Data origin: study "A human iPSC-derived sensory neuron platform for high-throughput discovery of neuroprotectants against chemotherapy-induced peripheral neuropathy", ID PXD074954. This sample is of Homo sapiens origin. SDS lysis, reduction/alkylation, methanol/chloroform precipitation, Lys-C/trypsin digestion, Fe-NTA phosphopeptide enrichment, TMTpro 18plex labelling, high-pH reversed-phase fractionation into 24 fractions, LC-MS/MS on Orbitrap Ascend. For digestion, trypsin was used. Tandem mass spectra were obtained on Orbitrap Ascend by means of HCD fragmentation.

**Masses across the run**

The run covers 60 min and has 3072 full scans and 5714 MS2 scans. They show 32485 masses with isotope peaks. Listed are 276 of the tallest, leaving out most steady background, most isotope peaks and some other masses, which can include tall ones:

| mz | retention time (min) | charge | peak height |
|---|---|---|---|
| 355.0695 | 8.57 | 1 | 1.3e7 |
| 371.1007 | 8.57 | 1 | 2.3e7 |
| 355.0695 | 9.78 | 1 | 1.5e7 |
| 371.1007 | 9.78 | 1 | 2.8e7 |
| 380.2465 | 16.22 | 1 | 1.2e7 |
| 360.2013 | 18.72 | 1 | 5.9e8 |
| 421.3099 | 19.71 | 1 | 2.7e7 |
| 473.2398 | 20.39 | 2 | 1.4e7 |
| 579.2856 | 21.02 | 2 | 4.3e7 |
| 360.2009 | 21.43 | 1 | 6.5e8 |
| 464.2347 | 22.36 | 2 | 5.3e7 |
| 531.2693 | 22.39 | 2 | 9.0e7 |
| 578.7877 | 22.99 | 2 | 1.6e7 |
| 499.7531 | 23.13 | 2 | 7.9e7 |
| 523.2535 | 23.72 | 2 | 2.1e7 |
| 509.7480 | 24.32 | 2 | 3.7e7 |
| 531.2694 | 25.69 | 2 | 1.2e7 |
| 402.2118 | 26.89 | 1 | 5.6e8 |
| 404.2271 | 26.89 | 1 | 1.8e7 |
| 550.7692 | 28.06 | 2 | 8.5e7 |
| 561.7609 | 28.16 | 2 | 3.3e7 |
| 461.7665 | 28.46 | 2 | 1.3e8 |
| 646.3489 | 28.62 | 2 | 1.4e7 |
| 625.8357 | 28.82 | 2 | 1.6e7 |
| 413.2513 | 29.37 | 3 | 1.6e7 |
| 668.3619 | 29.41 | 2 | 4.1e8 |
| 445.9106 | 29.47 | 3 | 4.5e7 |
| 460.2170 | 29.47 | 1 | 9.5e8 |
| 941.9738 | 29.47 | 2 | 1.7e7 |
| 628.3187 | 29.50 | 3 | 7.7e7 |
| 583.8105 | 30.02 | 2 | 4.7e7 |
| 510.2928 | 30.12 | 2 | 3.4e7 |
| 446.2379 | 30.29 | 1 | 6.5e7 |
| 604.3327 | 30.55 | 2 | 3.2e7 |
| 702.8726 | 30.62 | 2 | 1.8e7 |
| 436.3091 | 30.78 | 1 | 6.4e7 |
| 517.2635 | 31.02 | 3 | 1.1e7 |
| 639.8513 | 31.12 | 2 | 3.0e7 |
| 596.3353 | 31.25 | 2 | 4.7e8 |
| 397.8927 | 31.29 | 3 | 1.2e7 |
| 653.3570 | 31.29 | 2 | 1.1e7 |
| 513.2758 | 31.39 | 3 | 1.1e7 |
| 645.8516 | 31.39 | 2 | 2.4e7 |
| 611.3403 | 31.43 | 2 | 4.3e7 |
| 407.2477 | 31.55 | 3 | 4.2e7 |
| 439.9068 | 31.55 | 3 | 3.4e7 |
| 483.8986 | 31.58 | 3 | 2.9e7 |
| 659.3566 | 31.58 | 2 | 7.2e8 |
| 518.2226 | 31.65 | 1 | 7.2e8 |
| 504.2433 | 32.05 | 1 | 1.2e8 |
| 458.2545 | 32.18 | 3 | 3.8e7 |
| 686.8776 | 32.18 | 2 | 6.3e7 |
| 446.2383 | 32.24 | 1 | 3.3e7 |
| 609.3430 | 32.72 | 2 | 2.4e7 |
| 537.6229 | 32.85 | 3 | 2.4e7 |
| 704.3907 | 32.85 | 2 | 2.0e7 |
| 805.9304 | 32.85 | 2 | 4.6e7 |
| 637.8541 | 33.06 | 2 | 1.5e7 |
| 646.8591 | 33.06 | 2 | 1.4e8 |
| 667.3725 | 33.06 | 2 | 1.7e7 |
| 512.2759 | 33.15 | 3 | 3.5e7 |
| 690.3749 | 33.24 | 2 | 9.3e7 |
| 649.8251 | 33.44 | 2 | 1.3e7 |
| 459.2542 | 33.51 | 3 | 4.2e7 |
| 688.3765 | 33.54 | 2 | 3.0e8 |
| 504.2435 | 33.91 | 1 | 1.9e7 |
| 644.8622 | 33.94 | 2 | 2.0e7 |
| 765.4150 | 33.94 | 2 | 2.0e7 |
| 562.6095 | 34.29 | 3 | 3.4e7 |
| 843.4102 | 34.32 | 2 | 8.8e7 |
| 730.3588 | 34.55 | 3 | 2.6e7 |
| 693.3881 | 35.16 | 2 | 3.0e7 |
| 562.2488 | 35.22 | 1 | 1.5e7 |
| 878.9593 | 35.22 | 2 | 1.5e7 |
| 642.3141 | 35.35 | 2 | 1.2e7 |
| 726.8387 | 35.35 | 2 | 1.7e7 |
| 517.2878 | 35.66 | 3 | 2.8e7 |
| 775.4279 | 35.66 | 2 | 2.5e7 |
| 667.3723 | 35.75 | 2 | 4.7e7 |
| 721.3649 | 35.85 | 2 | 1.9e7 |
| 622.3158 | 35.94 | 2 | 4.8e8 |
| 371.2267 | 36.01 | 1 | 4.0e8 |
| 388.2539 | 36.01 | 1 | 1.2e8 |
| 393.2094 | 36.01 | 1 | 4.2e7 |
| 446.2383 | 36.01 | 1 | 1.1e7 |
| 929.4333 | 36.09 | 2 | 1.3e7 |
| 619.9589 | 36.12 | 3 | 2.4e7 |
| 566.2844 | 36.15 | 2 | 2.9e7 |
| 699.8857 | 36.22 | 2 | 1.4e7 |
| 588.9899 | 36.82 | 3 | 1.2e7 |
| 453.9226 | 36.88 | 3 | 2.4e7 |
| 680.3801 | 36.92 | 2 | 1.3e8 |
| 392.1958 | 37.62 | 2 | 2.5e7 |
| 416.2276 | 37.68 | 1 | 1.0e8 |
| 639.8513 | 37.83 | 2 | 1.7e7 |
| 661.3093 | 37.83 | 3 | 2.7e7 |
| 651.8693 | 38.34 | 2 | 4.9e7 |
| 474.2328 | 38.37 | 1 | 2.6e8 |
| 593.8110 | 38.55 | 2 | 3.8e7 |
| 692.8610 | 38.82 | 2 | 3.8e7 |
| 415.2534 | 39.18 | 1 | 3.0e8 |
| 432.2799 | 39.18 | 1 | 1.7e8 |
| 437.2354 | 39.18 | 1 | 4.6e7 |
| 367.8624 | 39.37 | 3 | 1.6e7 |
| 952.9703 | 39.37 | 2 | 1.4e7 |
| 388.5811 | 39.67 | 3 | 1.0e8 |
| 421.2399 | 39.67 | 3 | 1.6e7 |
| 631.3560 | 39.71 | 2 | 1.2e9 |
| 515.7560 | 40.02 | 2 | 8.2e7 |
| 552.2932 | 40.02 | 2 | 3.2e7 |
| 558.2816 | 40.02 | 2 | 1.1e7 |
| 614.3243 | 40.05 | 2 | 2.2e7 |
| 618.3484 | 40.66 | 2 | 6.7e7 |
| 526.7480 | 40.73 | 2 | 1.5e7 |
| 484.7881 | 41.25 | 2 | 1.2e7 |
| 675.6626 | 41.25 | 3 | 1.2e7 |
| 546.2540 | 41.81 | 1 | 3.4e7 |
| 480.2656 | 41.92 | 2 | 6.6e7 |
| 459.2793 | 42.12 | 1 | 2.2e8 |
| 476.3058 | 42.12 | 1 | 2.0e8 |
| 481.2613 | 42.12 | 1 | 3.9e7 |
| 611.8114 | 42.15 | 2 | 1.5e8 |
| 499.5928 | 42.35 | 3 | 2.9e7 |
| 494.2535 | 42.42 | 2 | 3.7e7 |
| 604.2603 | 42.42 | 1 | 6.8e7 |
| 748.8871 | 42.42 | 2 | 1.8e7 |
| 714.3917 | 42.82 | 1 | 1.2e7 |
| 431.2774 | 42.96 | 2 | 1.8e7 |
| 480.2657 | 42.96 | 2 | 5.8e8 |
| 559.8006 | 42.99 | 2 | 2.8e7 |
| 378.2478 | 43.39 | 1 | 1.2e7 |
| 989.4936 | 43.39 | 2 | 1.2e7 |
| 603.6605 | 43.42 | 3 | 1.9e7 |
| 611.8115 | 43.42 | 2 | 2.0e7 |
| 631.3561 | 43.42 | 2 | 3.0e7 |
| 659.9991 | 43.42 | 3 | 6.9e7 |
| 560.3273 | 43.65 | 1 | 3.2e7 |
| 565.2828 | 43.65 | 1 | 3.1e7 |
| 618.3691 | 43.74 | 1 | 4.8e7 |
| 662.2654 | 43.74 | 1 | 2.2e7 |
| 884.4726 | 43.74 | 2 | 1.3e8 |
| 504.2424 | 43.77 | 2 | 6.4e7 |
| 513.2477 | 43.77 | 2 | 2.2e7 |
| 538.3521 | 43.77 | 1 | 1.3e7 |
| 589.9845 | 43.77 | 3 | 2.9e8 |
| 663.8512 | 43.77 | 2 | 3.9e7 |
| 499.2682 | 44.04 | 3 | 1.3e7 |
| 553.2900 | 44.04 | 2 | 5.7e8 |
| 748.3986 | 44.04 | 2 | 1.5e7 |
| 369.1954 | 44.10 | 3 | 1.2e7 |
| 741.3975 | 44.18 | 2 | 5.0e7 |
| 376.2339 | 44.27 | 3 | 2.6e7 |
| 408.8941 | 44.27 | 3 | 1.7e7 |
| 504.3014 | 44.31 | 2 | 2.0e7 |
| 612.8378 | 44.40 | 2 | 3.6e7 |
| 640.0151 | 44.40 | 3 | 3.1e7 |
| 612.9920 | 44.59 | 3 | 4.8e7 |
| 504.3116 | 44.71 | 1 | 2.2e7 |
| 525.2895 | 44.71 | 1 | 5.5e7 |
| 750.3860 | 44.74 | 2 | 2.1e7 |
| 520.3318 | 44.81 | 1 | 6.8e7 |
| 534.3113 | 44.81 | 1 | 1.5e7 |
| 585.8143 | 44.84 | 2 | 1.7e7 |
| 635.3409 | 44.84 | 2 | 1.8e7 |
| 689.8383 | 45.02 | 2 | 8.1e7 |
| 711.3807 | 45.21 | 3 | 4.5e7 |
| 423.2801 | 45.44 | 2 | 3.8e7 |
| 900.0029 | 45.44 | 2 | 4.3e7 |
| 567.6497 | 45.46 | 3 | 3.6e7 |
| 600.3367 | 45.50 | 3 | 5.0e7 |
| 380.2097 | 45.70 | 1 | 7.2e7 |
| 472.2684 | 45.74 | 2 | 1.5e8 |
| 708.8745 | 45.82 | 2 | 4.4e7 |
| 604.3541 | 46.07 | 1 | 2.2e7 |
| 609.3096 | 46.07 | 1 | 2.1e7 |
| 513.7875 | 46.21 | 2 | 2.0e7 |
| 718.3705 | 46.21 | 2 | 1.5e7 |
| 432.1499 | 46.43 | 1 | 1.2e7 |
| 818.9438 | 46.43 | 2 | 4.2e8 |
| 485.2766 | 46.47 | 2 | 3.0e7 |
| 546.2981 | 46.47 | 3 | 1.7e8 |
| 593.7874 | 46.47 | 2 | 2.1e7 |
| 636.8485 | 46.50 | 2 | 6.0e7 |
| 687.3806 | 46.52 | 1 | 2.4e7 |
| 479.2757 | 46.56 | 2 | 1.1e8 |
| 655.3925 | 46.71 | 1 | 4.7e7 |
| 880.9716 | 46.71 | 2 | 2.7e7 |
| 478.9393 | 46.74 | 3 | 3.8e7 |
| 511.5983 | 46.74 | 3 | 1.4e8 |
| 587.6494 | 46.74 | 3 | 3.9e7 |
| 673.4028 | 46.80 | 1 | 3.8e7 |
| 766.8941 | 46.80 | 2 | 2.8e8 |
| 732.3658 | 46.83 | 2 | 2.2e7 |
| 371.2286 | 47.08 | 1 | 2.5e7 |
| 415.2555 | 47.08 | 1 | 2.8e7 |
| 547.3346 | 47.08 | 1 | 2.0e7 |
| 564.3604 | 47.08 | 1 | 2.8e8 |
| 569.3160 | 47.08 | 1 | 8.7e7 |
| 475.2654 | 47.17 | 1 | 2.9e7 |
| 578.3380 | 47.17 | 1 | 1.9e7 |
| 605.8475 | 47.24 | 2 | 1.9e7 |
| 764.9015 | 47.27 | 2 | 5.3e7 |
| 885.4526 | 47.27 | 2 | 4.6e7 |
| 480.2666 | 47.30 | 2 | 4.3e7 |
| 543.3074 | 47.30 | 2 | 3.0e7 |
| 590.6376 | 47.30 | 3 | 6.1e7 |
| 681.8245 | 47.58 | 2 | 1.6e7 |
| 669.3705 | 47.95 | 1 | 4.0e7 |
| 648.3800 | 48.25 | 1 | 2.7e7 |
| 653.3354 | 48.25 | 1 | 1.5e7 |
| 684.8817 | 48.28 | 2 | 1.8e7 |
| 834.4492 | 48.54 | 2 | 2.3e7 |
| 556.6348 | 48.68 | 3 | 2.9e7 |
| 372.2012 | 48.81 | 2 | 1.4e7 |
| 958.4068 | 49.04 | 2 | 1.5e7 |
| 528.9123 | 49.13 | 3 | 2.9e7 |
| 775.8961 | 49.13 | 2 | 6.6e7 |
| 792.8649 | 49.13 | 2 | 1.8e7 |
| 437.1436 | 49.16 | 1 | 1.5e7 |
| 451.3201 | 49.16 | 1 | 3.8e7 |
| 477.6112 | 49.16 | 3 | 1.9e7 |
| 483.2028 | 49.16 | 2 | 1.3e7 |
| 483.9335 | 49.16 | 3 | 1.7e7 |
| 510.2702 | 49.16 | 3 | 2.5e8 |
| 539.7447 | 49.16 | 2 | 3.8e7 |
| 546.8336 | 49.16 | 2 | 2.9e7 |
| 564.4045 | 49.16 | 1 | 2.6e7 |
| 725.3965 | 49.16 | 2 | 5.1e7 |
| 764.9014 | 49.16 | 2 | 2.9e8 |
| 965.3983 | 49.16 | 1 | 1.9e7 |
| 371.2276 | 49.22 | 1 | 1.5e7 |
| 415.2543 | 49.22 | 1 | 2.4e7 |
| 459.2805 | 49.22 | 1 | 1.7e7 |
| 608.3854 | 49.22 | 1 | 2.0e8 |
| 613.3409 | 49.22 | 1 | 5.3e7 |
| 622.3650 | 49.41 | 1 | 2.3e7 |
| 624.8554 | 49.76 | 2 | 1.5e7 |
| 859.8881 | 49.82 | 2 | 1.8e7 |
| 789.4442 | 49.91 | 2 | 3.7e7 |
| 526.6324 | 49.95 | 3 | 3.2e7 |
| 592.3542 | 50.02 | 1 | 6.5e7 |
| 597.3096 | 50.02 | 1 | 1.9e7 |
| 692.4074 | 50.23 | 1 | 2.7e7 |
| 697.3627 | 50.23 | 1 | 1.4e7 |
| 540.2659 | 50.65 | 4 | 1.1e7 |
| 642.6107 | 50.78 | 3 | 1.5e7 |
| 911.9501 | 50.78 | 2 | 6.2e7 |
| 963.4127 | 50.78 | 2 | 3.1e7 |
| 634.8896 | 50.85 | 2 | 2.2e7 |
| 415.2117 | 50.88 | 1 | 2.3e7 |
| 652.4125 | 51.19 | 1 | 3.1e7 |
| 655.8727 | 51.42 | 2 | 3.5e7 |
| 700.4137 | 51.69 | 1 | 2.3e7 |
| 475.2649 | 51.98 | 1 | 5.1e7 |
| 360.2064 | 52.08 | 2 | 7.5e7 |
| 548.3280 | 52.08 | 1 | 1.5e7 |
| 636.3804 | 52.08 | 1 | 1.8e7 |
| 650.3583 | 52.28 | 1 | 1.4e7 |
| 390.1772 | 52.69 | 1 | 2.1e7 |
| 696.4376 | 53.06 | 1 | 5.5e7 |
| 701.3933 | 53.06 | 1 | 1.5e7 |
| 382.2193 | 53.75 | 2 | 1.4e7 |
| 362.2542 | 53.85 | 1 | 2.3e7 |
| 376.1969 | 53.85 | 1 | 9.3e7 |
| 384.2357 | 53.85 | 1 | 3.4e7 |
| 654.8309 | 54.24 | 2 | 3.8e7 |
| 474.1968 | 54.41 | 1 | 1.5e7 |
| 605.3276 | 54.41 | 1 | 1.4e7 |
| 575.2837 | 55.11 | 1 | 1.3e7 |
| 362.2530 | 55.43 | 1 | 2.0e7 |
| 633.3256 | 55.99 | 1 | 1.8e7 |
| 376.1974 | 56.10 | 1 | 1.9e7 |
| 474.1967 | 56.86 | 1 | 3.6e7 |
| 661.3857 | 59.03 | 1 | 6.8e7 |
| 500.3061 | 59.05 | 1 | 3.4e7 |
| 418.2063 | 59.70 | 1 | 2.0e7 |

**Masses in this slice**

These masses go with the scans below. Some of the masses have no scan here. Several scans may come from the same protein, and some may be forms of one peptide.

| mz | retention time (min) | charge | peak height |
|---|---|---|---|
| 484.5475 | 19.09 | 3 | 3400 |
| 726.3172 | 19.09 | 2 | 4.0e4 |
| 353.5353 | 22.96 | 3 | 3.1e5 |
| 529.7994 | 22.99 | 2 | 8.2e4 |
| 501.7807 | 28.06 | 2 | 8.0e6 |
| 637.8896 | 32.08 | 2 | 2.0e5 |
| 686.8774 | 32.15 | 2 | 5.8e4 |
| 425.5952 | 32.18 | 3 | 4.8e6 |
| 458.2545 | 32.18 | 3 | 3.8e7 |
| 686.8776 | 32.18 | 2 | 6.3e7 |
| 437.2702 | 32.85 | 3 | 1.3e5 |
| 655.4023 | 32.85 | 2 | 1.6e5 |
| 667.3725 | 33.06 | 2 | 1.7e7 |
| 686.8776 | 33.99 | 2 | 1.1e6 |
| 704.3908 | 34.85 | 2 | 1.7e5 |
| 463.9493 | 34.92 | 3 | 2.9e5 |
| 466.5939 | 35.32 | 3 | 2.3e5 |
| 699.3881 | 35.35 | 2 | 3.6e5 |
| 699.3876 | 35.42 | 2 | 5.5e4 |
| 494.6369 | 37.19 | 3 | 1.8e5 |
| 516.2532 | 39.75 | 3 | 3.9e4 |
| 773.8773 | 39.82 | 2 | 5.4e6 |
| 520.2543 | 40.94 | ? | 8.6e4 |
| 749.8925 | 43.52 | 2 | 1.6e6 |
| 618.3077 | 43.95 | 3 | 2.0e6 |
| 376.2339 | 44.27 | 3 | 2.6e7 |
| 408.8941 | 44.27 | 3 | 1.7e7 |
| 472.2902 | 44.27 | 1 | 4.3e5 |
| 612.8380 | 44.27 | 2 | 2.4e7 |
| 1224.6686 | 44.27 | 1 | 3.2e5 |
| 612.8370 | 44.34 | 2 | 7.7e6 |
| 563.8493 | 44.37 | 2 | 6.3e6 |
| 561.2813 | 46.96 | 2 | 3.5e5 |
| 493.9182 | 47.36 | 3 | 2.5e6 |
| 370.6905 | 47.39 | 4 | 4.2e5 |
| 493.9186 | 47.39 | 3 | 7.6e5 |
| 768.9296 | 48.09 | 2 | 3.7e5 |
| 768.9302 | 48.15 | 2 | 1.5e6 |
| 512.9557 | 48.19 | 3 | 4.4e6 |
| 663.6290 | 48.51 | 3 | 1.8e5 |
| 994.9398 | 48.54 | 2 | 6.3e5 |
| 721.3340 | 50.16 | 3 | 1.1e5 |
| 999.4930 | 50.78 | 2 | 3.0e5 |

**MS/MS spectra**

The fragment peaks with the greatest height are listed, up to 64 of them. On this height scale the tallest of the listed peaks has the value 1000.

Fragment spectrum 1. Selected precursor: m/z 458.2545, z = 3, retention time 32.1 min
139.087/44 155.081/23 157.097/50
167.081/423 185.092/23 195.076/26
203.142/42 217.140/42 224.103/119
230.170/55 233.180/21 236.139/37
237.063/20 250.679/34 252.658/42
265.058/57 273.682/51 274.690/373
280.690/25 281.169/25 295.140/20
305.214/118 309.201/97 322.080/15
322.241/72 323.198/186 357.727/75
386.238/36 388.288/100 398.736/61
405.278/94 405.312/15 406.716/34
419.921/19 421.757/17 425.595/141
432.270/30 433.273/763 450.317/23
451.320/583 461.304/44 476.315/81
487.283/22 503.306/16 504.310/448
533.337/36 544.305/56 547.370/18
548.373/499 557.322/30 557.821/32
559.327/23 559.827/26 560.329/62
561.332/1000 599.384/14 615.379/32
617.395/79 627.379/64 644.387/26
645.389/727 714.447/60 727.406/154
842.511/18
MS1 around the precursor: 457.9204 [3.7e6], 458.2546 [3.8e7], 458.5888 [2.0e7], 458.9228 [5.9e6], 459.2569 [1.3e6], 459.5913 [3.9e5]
Assigned peaks:
155.081: int(GP)
237.063: int(PS[+79.9663]-CO)
265.058: int(PS[+79.9663])
274.690: y2^2+
305.214: tag ion
309.201: y3-H3PO4^2+
322.080: int(GPS[+79.9663])
357.727: y4-H3PO4^2+
386.238: y5-H3PO4^2+
405.278: a1
406.716: y4^2+
421.757: y6-H3PO4^2+
425.595: p-H3PO4^3+
433.273: b1
451.320: y1
476.315: a2
487.283: b2-NH3
504.310: b2
533.337: a3
544.305: b3-NH3
548.373: y2
561.332: b3
617.395: y3-H3PO4
714.447: y4-H3PO4
727.406: b5-H3PO4
842.511: y6-H3PO4
Rank 1: [+304.2071]-QAGPS[+79.9663]PK[+304.2071], almost certain
Source protein: Protein dispatched homolog 2 (DISP2, A7MBM2)

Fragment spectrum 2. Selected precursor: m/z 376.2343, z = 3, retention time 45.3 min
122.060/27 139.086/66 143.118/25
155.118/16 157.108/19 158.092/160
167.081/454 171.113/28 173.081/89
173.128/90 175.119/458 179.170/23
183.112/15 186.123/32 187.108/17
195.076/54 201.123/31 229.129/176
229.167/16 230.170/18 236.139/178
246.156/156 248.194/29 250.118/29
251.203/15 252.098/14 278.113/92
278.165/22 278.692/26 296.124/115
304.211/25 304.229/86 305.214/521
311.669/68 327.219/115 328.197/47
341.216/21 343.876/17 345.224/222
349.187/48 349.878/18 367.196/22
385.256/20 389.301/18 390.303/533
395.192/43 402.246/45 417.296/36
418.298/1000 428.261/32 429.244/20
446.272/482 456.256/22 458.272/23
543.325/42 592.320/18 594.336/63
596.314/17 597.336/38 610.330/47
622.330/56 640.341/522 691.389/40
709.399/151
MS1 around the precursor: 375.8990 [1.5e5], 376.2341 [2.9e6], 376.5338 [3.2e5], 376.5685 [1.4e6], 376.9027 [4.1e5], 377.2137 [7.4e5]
Assigned peaks:
139.086: int(PS[-18.0106]-CO)
143.118: int(VA-CO)
157.108: y1-H2O
158.092: y1-NH3
167.081: int(PS[-18.0106])
171.113: int(VA)
173.128: int(TV-CO)
175.119: y1
183.112: int(TV-H2O)
201.123: int(TV)
229.129: y2-NH3
246.156: y2
305.214: tag ion
328.197: y3-NH3
345.224: y3
367.196: int(S[-18.0106]PTV)
390.303: a1
418.298: b1
428.261: y4-H2O
429.244: y4-NH3
446.272: y4
543.325: y5
594.336: y6-H2O
691.389: y7-H2O
709.399: y7
Rank 1: [+304.2071]-LPS[-18.0106]PTVAR, highly likely
Source protein: Supervillin (SVIL, O95425)

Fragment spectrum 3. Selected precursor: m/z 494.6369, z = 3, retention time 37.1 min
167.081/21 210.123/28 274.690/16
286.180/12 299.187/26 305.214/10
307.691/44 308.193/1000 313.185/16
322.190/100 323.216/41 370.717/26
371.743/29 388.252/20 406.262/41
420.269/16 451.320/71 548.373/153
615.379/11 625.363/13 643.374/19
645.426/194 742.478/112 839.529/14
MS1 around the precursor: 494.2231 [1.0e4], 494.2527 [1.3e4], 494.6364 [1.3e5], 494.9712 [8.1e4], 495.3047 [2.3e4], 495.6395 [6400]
Assigned peaks:
274.690: y2^2+
305.214: tag ion
323.216: y3^2+
371.743: y4^2+
406.262: b1
420.269: y5^2+
451.320: y1
548.373: y2
615.379: a4
625.363: b4-H2O
643.374: b4
645.426: y3
742.478: y4
839.529: y5
Rank 1: [+304.2071]-TAS[-18.0106]PPPPPK[+304.2071], highly likely
Source protein: Serine/arginine repetitive matrix protein 1 (SRRM1, Q8IYB3)

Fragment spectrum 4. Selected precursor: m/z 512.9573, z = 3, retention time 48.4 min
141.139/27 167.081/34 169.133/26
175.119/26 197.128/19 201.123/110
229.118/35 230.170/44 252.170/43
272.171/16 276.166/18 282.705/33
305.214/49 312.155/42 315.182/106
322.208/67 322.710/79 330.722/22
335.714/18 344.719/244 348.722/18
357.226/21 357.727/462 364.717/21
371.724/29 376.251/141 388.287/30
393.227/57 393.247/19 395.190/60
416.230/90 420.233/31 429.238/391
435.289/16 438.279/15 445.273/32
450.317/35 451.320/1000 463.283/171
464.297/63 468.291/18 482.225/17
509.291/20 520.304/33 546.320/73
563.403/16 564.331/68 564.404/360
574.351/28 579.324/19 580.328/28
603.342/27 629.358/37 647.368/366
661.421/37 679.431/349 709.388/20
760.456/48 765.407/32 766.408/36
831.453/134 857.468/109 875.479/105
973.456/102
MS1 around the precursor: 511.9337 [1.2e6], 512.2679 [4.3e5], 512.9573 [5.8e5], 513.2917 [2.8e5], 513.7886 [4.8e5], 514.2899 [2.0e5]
Assigned peaks:
201.123: int(LD-CO)
229.118: int(LD)
282.705: y2^2+
305.214: tag ion
376.251: b1
435.289: a2
438.279: y5-H3PO4^2+
445.273: b2-H2O
451.320: y1
463.283: b2
546.320: b3-H2O
564.331: b3
564.404: y2
647.368: b4-H3PO4
661.421: y3-H2O
679.431: y3
760.456: b5-H3PO4
875.479: b6-H3PO4
973.456: b6
Rank 1: [+304.2071]-ASTT[+79.9663]LDIK[+304.2071], almost certain
Source protein: Microtubule-associated protein 1B (MAP1B, P46821)

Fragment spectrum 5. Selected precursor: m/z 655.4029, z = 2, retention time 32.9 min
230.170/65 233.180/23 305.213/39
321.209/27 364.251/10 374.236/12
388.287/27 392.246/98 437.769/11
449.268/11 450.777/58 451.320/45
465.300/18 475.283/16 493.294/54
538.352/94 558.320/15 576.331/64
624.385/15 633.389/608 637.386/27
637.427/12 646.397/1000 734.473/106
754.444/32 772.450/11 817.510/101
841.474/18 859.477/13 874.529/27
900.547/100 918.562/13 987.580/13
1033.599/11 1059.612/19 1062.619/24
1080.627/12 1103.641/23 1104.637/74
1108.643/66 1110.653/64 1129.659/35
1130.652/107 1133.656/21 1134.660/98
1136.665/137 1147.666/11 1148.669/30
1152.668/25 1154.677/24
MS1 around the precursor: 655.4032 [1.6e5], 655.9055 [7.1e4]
Assigned peaks:
305.213: tag ion
364.251: a1
392.246: b1
450.777: y6-H2O^2+
451.320: y1
465.300: a2
475.283: b2-H2O
493.294: b2
538.352: y2
558.320: b3-H2O
576.331: b3
646.397: p-H2O^2+
734.473: y4
754.444: b5-H2O
772.450: b5
817.510: y5
841.474: b6-H2O
859.477: b6
900.547: y6-H2O
918.562: y6
Rank 1: [+304.2071]-STT[-18.0106]PVSK[+304.2071], highly likely
Source protein: Transducin-like enhancer protein 4 (TLE4, Q04727) (or a close relative)

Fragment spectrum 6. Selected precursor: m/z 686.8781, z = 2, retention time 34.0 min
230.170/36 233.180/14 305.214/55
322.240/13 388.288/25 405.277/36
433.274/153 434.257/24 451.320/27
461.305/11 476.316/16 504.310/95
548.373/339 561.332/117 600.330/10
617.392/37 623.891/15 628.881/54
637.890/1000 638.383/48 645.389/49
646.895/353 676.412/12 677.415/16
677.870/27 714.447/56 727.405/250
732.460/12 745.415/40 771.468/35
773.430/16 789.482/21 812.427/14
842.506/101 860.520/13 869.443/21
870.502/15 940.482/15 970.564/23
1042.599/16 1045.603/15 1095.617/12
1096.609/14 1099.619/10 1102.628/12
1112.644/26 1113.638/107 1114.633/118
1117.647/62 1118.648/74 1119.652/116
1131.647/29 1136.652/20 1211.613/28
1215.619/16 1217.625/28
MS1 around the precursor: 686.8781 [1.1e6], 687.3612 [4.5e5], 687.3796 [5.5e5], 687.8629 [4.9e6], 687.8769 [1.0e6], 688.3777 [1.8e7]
Same neutral mass as scan 1, in a different charge state, but 2 min later. Shared peaks include that scan's b1, b2, b3, y1 and y2.
Assigned peaks:
305.214: tag ion
405.277: a1
433.274: b1
451.320: y1
476.316: a2
504.310: b2
548.373: y2
561.332: b3
617.392: y3-H3PO4
637.890: p-H3PO4^2+
677.870: p-H2O^2+
714.447: y4-H3PO4
727.405: b5-H3PO4
771.468: y5-H3PO4
812.427: y4
842.506: y6-H3PO4
869.443: y5
940.482: y6
Rank 1: [+304.2071]-QAGPS[+79.9663]PK[+304.2071], almost certain
Source protein: Protein dispatched homolog 2 (DISP2, A7MBM2)

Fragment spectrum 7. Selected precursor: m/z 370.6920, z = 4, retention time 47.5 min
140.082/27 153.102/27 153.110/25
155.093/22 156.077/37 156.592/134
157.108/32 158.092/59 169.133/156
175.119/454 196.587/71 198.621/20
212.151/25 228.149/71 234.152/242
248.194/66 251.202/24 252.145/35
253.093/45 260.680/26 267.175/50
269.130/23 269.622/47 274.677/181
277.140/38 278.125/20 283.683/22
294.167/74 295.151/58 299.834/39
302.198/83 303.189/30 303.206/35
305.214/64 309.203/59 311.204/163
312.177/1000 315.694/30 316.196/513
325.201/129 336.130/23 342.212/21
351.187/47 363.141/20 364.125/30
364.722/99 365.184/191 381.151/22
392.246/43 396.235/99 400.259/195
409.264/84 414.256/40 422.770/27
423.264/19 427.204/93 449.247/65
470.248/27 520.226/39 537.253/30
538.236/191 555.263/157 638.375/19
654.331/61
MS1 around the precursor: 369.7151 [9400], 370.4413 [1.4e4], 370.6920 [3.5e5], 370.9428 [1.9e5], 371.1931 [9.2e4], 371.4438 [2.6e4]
Assigned peaks:
156.592: y2^2+
157.108: y1-H2O
158.092: y1-NH3
175.119: y1
253.093: int(DH)
269.130: y4-H2O^2+
269.622: y4-NH3^2+
274.677: b2^2+
294.167: y2-H2O
295.151: y2-NH3
305.214: tag ion
312.177: y2
316.196: b3-H3PO4^2+
364.722: b4-H3PO4^2+
365.184: b3^2+
381.151: int(QDH)
392.246: b1
414.256: b5-H3PO4^2+
427.204: y3
537.253: y4-H2O
538.236: y4-NH3
555.263: y4
654.331: y5
Rank 1: [+304.2071]-SRT[+79.9663]PVQDHR, highly likely
Source protein: Microtubule-associated protein 1B (MAP1B, P46821)

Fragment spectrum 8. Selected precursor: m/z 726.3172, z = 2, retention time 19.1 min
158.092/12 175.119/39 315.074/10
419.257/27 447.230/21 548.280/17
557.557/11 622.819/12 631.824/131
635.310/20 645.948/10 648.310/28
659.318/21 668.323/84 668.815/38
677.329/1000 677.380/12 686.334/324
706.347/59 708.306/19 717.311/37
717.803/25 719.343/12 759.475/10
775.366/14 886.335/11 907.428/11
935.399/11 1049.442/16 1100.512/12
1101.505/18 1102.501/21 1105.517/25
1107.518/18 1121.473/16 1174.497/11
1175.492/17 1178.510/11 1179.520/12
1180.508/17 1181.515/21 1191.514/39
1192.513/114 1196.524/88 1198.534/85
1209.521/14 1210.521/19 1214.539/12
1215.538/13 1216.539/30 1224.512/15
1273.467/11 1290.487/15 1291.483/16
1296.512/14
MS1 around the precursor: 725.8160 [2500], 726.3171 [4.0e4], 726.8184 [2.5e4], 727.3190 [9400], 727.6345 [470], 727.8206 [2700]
Assigned peaks:
158.092: y1-NH3
175.119: y1
419.257: b1
447.230: y4
548.280: y5
635.310: y6
648.310: b3-H3PO4
677.329: p-H3PO4^2+
706.347: y7
717.311: p-H2O^2+
717.803: p-NH3^2+
719.343: b4-H3PO4
775.366: y8-H3PO4
907.428: b6-H3PO4
935.399: y9-H3PO4
Rank 1: [+304.2071]-NC[+57.0215]S[+79.9663]ASTSQGR, almost certain
Source protein: ADP-ribosylation factor-like protein 6-interacting protein 4 (ARL6IP4, Q66PJ3)

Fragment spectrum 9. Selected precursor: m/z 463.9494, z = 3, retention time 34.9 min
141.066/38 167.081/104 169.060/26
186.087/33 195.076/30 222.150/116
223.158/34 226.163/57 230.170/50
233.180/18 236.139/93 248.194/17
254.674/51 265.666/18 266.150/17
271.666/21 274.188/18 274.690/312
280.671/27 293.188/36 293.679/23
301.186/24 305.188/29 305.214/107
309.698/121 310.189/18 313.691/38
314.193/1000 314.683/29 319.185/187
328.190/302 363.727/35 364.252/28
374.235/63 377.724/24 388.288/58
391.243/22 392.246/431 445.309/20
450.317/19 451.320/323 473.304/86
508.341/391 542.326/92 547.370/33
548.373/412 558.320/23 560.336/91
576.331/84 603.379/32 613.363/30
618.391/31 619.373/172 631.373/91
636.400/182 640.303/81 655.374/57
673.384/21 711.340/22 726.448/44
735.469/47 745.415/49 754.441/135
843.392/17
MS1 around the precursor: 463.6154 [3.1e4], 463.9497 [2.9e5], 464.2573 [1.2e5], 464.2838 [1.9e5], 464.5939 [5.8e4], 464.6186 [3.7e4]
Assigned peaks: nothing assigned
Rank 1: not identified

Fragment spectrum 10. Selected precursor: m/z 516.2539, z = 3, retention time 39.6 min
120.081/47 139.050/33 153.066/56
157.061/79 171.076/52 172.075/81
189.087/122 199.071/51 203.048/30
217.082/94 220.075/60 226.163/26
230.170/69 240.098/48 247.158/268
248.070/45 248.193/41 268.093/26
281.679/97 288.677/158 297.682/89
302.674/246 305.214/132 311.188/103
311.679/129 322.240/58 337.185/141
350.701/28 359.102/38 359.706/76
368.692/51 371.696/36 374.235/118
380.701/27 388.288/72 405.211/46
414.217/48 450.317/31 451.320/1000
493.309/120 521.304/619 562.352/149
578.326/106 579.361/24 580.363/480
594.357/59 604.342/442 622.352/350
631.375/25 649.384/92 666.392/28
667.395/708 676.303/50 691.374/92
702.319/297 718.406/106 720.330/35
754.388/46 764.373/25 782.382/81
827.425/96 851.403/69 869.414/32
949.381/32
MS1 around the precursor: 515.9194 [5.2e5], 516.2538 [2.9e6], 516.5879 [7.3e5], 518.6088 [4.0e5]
Assigned peaks:
120.081: Imm-F
189.087: int(SE-CO)
199.071: int(SE-H2O)
217.082: int(SE)
220.075: int(C[+57.0215]S-CO)
226.163: y1^2+
248.070: int(C[+57.0215]S)
281.679: y2-H2O^2+
305.214: tag ion
405.211: y4-H2O^2+
414.217: y4^2+
451.320: y1
521.304: b2-H3PO4
562.352: y2-H2O
580.363: y2
622.352: b3-H3PO4
649.384: y3-H2O
667.395: y3
702.319: b3-H2O
720.330: b3
782.382: b4-H3PO4
827.425: y4
869.414: b5-H3PO4
949.381: b5-H2O
Rank 1: [+304.2071]-S[+79.9663]FTC[+57.0215]SEK[+304.2071], almost certain
Source protein: Rho guanine nucleotide exchange factor 17 (ARHGEF17, Q96PE2)

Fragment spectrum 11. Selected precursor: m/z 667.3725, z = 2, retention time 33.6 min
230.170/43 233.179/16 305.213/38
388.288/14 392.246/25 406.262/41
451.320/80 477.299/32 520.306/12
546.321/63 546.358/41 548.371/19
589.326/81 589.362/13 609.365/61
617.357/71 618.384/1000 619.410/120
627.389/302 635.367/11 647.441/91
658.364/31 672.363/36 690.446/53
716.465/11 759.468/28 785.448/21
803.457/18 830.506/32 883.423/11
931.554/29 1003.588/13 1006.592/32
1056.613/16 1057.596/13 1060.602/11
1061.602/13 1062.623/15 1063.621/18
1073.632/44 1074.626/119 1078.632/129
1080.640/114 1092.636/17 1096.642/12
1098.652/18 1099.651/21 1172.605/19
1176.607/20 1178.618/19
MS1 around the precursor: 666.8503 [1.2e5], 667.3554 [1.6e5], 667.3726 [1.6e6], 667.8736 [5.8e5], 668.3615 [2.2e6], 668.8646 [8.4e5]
Assigned peaks:
305.213: tag ion
406.262: b1
451.320: y1
477.299: b2
546.321: b3-H3PO4
617.357: b4-H3PO4
618.384: p-H3PO4^2+
619.410: y3
658.364: p-H2O^2+
690.446: y4
759.468: y5-H3PO4
785.448: b6-H3PO4
830.506: y6-H3PO4
883.423: b6
Rank 1: [+304.2071]-TAS[+79.9663]APAK[+304.2071], more likely than not
Source protein: 1-phosphatidylinositol 4,5-bisphosphate phosphodiesterase eta-1 (PLCH1, Q4KWH8), if the peptide is right

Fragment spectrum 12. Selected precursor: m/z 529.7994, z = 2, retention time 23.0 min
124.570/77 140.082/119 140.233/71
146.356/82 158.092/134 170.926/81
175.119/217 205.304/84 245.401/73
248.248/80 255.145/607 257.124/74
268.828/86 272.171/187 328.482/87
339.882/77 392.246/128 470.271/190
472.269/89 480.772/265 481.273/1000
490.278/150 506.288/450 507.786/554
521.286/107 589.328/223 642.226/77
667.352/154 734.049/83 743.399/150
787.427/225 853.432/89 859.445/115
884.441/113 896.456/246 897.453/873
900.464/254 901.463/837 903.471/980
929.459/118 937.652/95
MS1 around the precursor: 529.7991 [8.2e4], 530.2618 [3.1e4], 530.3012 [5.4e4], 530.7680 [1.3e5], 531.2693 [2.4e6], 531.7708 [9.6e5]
Assigned peaks:
158.092: y1-NH3
175.119: y1
255.145: y2-NH3
272.171: y2
392.246: b1
470.271: y4
506.288: b2
521.286: p-NH3^2+
589.328: b3
667.352: y6
787.427: b5
Rank 1: [+304.2071]-SNT[-18.0106]PTPR, highly likely
Source protein: Transducin-like enhancer protein 4 (TLE4, Q04727) (or a close relative)

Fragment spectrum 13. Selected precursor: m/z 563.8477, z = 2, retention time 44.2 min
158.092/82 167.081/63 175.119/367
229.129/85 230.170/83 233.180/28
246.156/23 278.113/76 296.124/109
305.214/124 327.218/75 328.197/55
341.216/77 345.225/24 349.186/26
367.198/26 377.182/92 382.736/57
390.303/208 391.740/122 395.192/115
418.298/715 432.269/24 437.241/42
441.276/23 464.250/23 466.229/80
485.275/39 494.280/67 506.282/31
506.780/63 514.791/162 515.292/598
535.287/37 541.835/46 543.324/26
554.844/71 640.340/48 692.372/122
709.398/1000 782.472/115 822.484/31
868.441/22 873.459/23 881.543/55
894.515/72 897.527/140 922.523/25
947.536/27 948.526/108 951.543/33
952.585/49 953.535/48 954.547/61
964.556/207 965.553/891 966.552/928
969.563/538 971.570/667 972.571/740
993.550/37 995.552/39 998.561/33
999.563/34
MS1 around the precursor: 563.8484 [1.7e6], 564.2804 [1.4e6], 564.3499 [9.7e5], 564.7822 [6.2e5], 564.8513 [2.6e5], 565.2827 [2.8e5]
Same neutral mass as scan 2, in a different charge state. The peaks in common include that scan's b1, y1, y2, y3, y5 and y7.
Assigned peaks:
158.092: y1-NH3
175.119: y1
229.129: y2-NH3
246.156: y2
305.214: tag ion
328.197: y3-NH3
345.225: y3
367.198: int(S[-18.0106]PTV)
390.303: a1
418.298: b1
464.250: int(PS[-18.0106]PTV)
535.287: int(PS[-18.0106]PTVA)
543.324: y5
554.844: p-H2O^2+
692.372: y7-NH3
709.398: y7
782.472: b5
881.543: b6
952.585: b7
Rank 1: [+304.2071]-LPS[-18.0106]PTVAR, highly likely
Source protein: Supervillin (SVIL, O95425)

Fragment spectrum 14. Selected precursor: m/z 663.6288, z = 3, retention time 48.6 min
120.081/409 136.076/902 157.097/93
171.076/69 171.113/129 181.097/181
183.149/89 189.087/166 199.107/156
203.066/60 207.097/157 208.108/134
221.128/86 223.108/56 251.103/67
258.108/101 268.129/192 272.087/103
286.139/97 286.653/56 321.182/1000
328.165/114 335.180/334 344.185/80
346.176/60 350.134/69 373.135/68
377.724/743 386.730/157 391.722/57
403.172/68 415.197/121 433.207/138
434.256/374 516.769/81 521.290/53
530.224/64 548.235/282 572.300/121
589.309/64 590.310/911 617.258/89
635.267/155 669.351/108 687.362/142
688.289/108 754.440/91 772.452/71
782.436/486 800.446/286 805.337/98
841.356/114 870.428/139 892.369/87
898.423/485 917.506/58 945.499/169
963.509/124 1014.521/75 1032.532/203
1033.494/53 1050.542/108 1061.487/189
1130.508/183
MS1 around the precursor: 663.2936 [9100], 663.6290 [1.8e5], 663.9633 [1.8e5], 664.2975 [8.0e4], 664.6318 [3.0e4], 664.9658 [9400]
Assigned peaks:
120.081: Imm-F
136.076: Imm-Y
189.087: y2-H2O
207.097: y2
268.129: int(SPT-H2O)
286.139: int(SPT)
328.165: int(PTF-H2O)
346.176: int(PTF)
350.134: int(FSD)
433.207: int(SPTF)
434.256: b1
521.290: b2
548.235: int(PTFSD)
590.310: b3-H3PO4
635.267: int(PTFSDS)
687.362: b4-H3PO4
688.289: b3
800.446: b5-H3PO4
841.356: y8
870.428: a5
898.423: b5
963.509: b6-H3PO4
1033.494: a6
1050.542: b7-H3PO4
1061.487: b6
1130.508: b7-H2O
Rank 1: [+304.2071]-ESS[+79.9663]PLYSPTFSDSTS, almost certain
Source protein: Microtubule-associated protein 1B (MAP1B, P46821)

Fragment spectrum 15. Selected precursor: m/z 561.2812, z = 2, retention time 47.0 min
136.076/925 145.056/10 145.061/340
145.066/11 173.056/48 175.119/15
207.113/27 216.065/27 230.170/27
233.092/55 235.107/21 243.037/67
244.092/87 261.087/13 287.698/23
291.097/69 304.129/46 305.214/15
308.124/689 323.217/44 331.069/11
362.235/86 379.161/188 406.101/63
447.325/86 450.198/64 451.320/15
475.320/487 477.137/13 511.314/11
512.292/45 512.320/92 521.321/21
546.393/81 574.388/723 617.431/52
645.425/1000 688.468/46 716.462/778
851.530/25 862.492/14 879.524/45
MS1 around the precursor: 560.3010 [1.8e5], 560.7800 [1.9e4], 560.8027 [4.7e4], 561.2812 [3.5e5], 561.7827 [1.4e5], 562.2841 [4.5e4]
Assigned peaks:
136.076: Imm-Y
145.061: y2-H3PO4
207.113: int(AY-CO)
235.107: int(AY)
243.037: y2
305.214: tag ion
308.124: y3-H3PO4
331.069: int(YS[+79.9663])
362.235: b1
379.161: y4-H3PO4
406.101: y3
447.325: a2
450.198: y5-H3PO4
475.320: b2
477.137: y4
512.292: p-H3PO4^2+
546.393: a3
574.388: b3
617.431: a4
645.425: b4
688.468: a5
716.462: b5
851.530: a6
879.524: b6
Rank 1: [+304.2071]-GLVAAYS[+79.9663]G, almost certain
Source protein: RNA-binding protein 10 (RBM10, P98175) (or a close relative)

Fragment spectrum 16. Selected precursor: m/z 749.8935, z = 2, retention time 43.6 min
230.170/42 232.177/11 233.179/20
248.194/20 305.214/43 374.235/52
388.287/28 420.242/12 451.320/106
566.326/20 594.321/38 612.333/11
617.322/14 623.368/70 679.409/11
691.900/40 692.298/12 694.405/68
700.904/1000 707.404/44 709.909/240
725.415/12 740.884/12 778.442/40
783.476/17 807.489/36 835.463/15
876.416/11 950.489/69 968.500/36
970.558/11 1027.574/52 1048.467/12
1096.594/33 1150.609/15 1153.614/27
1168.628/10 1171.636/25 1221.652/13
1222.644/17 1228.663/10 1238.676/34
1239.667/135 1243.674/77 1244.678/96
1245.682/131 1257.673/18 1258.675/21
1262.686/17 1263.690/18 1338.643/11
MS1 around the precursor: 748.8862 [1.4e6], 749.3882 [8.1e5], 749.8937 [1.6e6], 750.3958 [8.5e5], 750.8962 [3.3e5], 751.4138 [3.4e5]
Assigned peaks:
305.214: tag ion
451.320: y1
594.321: b3-H3PO4
623.368: y3
692.298: b3
694.405: y4
700.904: p-H3PO4^2+
707.404: b4-H3PO4
740.884: p-H2O^2+
778.442: b5-H3PO4
807.489: y5
835.463: b6-H3PO4
876.416: b5
950.489: b7-H3PO4
970.558: y6
1027.574: y7
1048.467: b7
Rank 1: [+304.2071]-S[+79.9663]GYLAGDK[+304.2071], almost certain
Source protein: Moesin (MSN, P26038)

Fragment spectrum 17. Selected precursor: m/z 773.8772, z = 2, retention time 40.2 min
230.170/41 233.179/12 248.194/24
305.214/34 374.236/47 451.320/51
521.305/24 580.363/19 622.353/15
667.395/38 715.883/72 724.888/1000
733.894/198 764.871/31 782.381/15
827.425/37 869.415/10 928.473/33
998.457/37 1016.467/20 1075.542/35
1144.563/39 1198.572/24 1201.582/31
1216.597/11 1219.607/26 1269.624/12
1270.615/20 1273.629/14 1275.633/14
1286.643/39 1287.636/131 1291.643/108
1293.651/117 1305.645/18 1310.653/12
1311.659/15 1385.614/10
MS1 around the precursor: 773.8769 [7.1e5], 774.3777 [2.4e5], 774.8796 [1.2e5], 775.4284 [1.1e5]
The same neutral mass as scan 10, in a different charge state. Recurring here: that scan's y1, y2, y3 and y4.
Assigned peaks:
305.214: tag ion
451.320: y1
521.305: b2-H3PO4
580.363: y2
622.353: b3-H3PO4
667.395: y3
724.888: p-H3PO4^2+
764.871: p-H2O^2+
782.381: b4-H3PO4
827.425: y4
869.415: b5-H3PO4
928.473: y5
998.457: b6-H3PO4
1075.542: y6
Rank 1: [+304.2071]-S[+79.9663]FTC[+57.0215]SEK[+304.2071], almost certain
Source protein: Rho guanine nucleotide exchange factor 17 (ARHGEF17, Q96PE2)

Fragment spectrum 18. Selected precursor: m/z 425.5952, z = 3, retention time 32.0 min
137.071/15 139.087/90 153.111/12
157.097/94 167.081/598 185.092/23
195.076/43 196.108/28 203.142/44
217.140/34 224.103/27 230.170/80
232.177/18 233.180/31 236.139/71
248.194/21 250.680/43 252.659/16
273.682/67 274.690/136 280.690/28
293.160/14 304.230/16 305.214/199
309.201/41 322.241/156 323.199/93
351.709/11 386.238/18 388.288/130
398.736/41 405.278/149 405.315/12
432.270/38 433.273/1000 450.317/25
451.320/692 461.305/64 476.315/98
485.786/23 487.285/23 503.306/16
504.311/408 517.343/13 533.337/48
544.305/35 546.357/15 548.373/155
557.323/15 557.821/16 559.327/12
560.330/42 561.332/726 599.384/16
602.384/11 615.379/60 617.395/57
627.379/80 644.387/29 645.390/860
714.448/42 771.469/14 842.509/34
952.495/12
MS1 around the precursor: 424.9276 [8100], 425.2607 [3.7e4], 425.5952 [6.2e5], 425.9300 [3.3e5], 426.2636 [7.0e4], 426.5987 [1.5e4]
Against scan 6, the neutral mass is about 97.98 Da lighter. Shared peaks include that scan's b1, b2, b3, y1 and y2. Shifted by that mass: that scan's y4 to 714.448, y5 to 771.469, y6 to 842.509.
Assigned peaks:
139.087: int(PS[-18.0106]-CO)
167.081: int(PS[-18.0106])
224.103: int(GPS[-18.0106])
274.690: y2^2+
305.214: tag ion
309.201: y3^2+
386.238: y5^2+
405.278: a1
433.273: b1
451.320: y1
476.315: a2
487.285: b2-NH3
504.311: b2
533.337: a3
544.305: b3-NH3
548.373: y2
561.332: b3
599.384: y3-H2O
617.395: y3
714.448: y4
771.469: y5
842.509: y6
Rank 1: [+304.2071]-QAGPS[-18.0106]PK[+304.2071], highly likely
Source protein: Protein dispatched homolog 2 (DISP2, A7MBM2)

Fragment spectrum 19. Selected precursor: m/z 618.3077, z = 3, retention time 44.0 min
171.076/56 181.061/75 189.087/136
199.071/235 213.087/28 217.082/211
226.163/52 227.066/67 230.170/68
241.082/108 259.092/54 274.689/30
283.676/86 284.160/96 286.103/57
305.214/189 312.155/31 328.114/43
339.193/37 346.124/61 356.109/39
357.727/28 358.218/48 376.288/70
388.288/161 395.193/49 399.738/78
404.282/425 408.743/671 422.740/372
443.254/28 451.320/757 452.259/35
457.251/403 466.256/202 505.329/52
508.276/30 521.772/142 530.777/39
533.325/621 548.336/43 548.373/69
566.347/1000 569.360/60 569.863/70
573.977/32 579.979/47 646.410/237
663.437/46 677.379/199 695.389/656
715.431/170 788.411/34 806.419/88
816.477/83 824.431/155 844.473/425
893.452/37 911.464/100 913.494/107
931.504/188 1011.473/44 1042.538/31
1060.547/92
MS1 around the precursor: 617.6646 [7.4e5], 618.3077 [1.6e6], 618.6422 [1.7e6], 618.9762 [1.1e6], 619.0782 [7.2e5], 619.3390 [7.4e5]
Assigned peaks:
189.087: int(ES-CO)
199.071: int(ES-H2O)
217.082: int(ES)
226.163: y1^2+
241.082: int(EE-H2O)
259.092: int(EE)
283.676: y2^2+
305.214: tag ion
328.114: int(ESE-H2O)
339.193: y3-H2O^2+
346.124: int(ESE)
376.288: a1
404.282: b1
451.320: y1
505.329: a2
533.325: b2
548.336: y2-H2O
566.347: y2
646.410: b3
677.379: y3-H2O
695.389: y3
715.431: b4-H3PO4
806.419: y4-H2O
824.431: y4
844.473: b5-H3PO4
893.452: y5-H2O
911.464: y5
931.504: b6-H3PO4
1011.473: b6-H2O
1060.547: b7-H3PO4
Rank 1: [+304.2071]-VELS[+79.9663]ESEEDK[+304.2071], almost certain
Source protein: Serine/arginine repetitive matrix protein 1 (SRRM1, Q8IYB3)

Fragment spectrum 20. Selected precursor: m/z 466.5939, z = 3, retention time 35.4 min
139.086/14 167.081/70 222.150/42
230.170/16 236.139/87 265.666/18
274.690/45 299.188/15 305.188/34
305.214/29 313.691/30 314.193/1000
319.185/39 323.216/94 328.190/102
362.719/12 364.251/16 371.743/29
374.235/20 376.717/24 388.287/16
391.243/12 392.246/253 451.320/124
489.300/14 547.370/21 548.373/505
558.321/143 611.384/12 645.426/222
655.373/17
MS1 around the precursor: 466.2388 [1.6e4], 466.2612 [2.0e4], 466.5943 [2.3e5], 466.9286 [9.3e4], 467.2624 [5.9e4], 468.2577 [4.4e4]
Assigned peaks:
274.690: y2^2+
305.214: tag ion
323.216: y3^2+
364.251: a1
371.743: y4^2+
392.246: b1
451.320: y1
489.300: b2
548.373: y2
558.321: b3-H3PO4
645.426: y3
655.373: b4-H3PO4
Rank 1: [+304.2071]-SPS[+79.9663]PPPK[+304.2071], almost certain
Source protein: Serine/arginine repetitive matrix protein 1 (SRRM1, Q8IYB3) (or a close relative)

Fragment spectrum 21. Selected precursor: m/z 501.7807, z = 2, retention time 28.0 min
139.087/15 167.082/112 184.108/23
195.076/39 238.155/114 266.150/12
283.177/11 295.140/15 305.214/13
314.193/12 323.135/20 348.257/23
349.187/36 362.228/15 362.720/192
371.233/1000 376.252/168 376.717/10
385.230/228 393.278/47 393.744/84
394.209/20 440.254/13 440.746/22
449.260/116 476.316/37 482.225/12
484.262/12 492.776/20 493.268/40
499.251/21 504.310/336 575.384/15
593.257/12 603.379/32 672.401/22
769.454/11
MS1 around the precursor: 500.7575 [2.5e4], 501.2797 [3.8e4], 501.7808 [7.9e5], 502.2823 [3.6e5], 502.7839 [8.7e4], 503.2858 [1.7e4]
Assigned peaks:
266.150: int(VS[-18.0106]P)
295.140: int(S[-18.0106]PQ)
305.214: tag ion
348.257: a1
376.252: b1
394.209: int(QVS[-18.0106]P)
476.316: a2
482.225: y5-NH3
492.776: p-H2O^2+
493.268: p-NH3^2+
499.251: y5
504.310: b2
575.384: a3
603.379: b3
672.401: b4
769.454: b5
Rank 1: [+304.2071]-AQVS[-18.0106]PQS, more likely than not; else [+304.2071]-AQVSPQS[-18.0106], less likely
Too few site-determining ions to place the modification firmly.
Source protein: Serine/arginine repetitive matrix protein 1 (SRRM1, Q8IYB3), if the peptide is right

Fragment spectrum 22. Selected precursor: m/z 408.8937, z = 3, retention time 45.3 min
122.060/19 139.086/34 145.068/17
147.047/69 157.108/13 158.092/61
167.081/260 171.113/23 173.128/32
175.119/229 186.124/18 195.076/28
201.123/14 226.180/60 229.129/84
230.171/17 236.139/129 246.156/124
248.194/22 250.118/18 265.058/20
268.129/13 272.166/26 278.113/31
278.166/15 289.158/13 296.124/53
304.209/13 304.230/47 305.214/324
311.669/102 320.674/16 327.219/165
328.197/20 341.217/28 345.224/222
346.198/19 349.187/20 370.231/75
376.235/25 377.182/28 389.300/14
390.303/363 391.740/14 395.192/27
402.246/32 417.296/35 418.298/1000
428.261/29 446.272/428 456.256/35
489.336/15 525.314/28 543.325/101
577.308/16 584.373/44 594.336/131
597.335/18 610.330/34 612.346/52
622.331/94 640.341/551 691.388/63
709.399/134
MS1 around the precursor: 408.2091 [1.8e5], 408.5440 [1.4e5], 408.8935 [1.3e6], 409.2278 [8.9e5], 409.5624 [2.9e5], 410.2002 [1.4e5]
Against scan 2, this peptide measures about 97.98 Da heavier. The peaks in common include scan 2's b1, y1, y2, y3, y4 and y5.
Assigned peaks:
157.108: y1-H2O
158.092: y1-NH3
171.113: int(VA)
173.128: int(TV-CO)
175.119: y1
201.123: int(TV)
229.129: y2-NH3
246.156: y2
265.058: int(PS[+79.9663])
272.166: y5^2+
305.214: tag ion
328.197: y3-NH3
345.224: y3
376.235: p-H3PO4^3+
390.303: a1
418.298: b1
428.261: y4-H2O
446.272: y4
525.314: y5-H2O
543.325: y5
584.373: b3-H3PO4
612.346: y6-H3PO4
709.399: y7-H3PO4
Rank 1: [+304.2071]-LPS[+79.9663]PTVAR, almost certain
Source protein: Supervillin (SVIL, O95425)

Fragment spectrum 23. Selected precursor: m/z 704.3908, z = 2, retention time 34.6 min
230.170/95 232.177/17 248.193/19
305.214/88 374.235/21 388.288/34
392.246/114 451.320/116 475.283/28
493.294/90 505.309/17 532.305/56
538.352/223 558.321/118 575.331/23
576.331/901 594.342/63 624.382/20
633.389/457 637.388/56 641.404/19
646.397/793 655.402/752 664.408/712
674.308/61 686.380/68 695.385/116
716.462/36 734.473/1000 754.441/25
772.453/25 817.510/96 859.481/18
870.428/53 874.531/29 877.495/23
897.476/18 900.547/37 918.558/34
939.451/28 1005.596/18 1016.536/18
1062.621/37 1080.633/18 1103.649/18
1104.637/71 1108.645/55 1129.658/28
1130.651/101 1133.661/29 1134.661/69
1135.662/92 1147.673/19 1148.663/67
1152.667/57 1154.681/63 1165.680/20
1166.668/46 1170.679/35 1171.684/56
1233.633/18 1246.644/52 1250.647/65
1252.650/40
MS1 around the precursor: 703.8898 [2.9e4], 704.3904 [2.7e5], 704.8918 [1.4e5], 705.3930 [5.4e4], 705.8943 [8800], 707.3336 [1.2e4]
Relative to scan 5, this peptide measures about 97.98 Da heavier. The peaks in common include scan 5's b1, b2, y1, y2 and y4. Moved by the same mass: scan 5's b3 to 674.308, b5 to 870.428, y6 to 1016.536.
Assigned peaks:
305.214: tag ion
392.246: b1
451.320: y1
475.283: b2-H2O
493.294: b2
538.352: y2
576.331: b3-H3PO4
655.402: p-H3PO4^2+
674.308: b3
695.385: p-H2O^2+
716.462: y4-H2O
734.473: y4
772.453: b5-H3PO4
817.510: y5-H3PO4
859.481: b6-H3PO4
870.428: b5
897.476: y5-H2O
918.558: y6-H3PO4
939.451: b6-H2O
1016.536: y6
Rank 1: [+304.2071]-STT[+79.9663]PVSK[+304.2071], almost certain
Source protein: Transducin-like enhancer protein 4 (TLE4, Q04727) (or a close relative)

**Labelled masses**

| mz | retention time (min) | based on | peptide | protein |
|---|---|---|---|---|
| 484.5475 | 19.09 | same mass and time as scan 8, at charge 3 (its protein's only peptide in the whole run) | [+304.2071]-NC[+57.0215]S[+79.9663]ASTSQGR | ARL6IP4 (rests on one peptide) |
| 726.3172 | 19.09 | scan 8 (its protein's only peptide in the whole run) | [+304.2071]-NC[+57.0215]S[+79.9663]ASTSQGR | ARL6IP4 (rests on one peptide) |
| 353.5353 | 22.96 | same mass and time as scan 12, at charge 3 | [+304.2071]-SNT[-18.0106]PTPR | TLE4 (or a close relative) |
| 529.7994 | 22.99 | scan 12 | [+304.2071]-SNT[-18.0106]PTPR | TLE4 (or a close relative) |
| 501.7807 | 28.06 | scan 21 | [+304.2071]-AQVS[-18.0106]PQS (uncertain) | SRRM1, if the peptide is right |
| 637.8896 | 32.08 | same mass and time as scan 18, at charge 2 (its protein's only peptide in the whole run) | [+304.2071]-QAGPS[-18.0106]PK[+304.2071] | DISP2 (rests on one peptide) |
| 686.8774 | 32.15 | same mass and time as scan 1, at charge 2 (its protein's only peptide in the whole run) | [+304.2071]-QAGPS[+79.9663]PK[+304.2071] | DISP2 (rests on one peptide) |
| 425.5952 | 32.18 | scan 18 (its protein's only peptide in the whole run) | [+304.2071]-QAGPS[-18.0106]PK[+304.2071] | DISP2 (rests on one peptide) |
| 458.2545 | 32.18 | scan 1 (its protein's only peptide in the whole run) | [+304.2071]-QAGPS[+79.9663]PK[+304.2071] | DISP2 (rests on one peptide) |
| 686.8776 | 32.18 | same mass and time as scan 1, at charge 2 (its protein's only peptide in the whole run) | [+304.2071]-QAGPS[+79.9663]PK[+304.2071] | DISP2 (rests on one peptide) |
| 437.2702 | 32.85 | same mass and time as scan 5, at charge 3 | [+304.2071]-STT[-18.0106]PVSK[+304.2071] | TLE4 (or a close relative) |
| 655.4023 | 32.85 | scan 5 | [+304.2071]-STT[-18.0106]PVSK[+304.2071] | TLE4 (or a close relative) |
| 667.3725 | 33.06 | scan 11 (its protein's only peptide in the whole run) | [+304.2071]-TAS[+79.9663]APAK[+304.2071] (uncertain) | PLCH1, if the peptide is right (rests on one peptide) |
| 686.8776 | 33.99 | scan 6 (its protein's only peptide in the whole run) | [+304.2071]-QAGPS[+79.9663]PK[+304.2071] | DISP2 (rests on one peptide) |
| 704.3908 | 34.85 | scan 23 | [+304.2071]-STT[+79.9663]PVSK[+304.2071] | TLE4 (or a close relative) |
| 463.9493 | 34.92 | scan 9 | unknown | - |
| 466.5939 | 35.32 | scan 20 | [+304.2071]-SPS[+79.9663]PPPK[+304.2071] | SRRM1 (or a close relative) |
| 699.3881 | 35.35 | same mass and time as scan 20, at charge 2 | [+304.2071]-SPS[+79.9663]PPPK[+304.2071] | SRRM1 (or a close relative) |
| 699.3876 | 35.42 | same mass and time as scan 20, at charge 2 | [+304.2071]-SPS[+79.9663]PPPK[+304.2071] | SRRM1 (or a close relative) |
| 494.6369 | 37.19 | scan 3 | [+304.2071]-TAS[-18.0106]PPPPPK[+304.2071] | SRRM1 |
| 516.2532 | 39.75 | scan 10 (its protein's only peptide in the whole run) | [+304.2071]-S[+79.9663]FTC[+57.0215]SEK[+304.2071] | ARHGEF17 (rests on one peptide) |
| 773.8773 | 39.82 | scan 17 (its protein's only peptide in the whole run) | [+304.2071]-S[+79.9663]FTC[+57.0215]SEK[+304.2071] | ARHGEF17 (rests on one peptide) |
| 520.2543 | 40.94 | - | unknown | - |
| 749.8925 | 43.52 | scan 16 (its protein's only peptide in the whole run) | [+304.2071]-S[+79.9663]GYLAGDK[+304.2071] | MSN (rests on one peptide) |
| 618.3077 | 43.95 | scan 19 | [+304.2071]-VELS[+79.9663]ESEEDK[+304.2071] | SRRM1 |
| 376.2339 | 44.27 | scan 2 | [+304.2071]-LPS[-18.0106]PTVAR | SVIL |
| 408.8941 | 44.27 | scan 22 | [+304.2071]-LPS[+79.9663]PTVAR | SVIL |
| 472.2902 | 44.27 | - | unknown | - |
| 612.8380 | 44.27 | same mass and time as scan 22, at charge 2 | [+304.2071]-LPS[+79.9663]PTVAR | SVIL |
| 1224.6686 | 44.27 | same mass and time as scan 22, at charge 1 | [+304.2071]-LPS[+79.9663]PTVAR | SVIL |
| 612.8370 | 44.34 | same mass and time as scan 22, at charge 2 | [+304.2071]-LPS[+79.9663]PTVAR | SVIL |
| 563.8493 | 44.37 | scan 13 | [+304.2071]-LPS[-18.0106]PTVAR | SVIL |
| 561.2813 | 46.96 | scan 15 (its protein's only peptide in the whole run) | [+304.2071]-GLVAAYS[+79.9663]G | RBM10 (or a close relative) (rests on one peptide) |
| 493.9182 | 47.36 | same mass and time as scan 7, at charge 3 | [+304.2071]-SRT[+79.9663]PVQDHR | MAP1B |
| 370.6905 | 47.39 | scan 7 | [+304.2071]-SRT[+79.9663]PVQDHR | MAP1B |
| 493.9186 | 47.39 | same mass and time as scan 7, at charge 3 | [+304.2071]-SRT[+79.9663]PVQDHR | MAP1B |
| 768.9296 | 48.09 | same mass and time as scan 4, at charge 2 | [+304.2071]-ASTT[+79.9663]LDIK[+304.2071] | MAP1B |
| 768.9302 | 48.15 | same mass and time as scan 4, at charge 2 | [+304.2071]-ASTT[+79.9663]LDIK[+304.2071] | MAP1B |
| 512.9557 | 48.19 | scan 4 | [+304.2071]-ASTT[+79.9663]LDIK[+304.2071] | MAP1B |
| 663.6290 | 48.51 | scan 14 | [+304.2071]-ESS[+79.9663]PLYSPTFSDSTS | MAP1B |
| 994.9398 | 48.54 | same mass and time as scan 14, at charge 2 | [+304.2071]-ESS[+79.9663]PLYSPTFSDSTS | MAP1B |
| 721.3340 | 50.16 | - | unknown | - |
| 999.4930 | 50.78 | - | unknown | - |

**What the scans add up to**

- Scans 3, 19 and 20: 3 peptides of Serine/arginine repetitive matrix protein 1 (SRRM1, Q8IYB3). These scans cover residues 460-469, 605-611 and 614-622 of its 904 residues. 1 of the peptides could also come from a close relative. Scan 21 may belong here too.
- Scans 4, 7 and 14: 3 peptides of Microtubule-associated protein 1B (MAP1B, P46821). These scans cover residues 1233-1240, 1631-1639 and 1791-1805 of its 2468 residues.
- Scans 5, 12 and 23: 2 peptides of Transducin-like enhancer protein 4 (TLE4, Q04727). These scans cover residues 316-329 of its 773 residues. Each could also come from a close relative.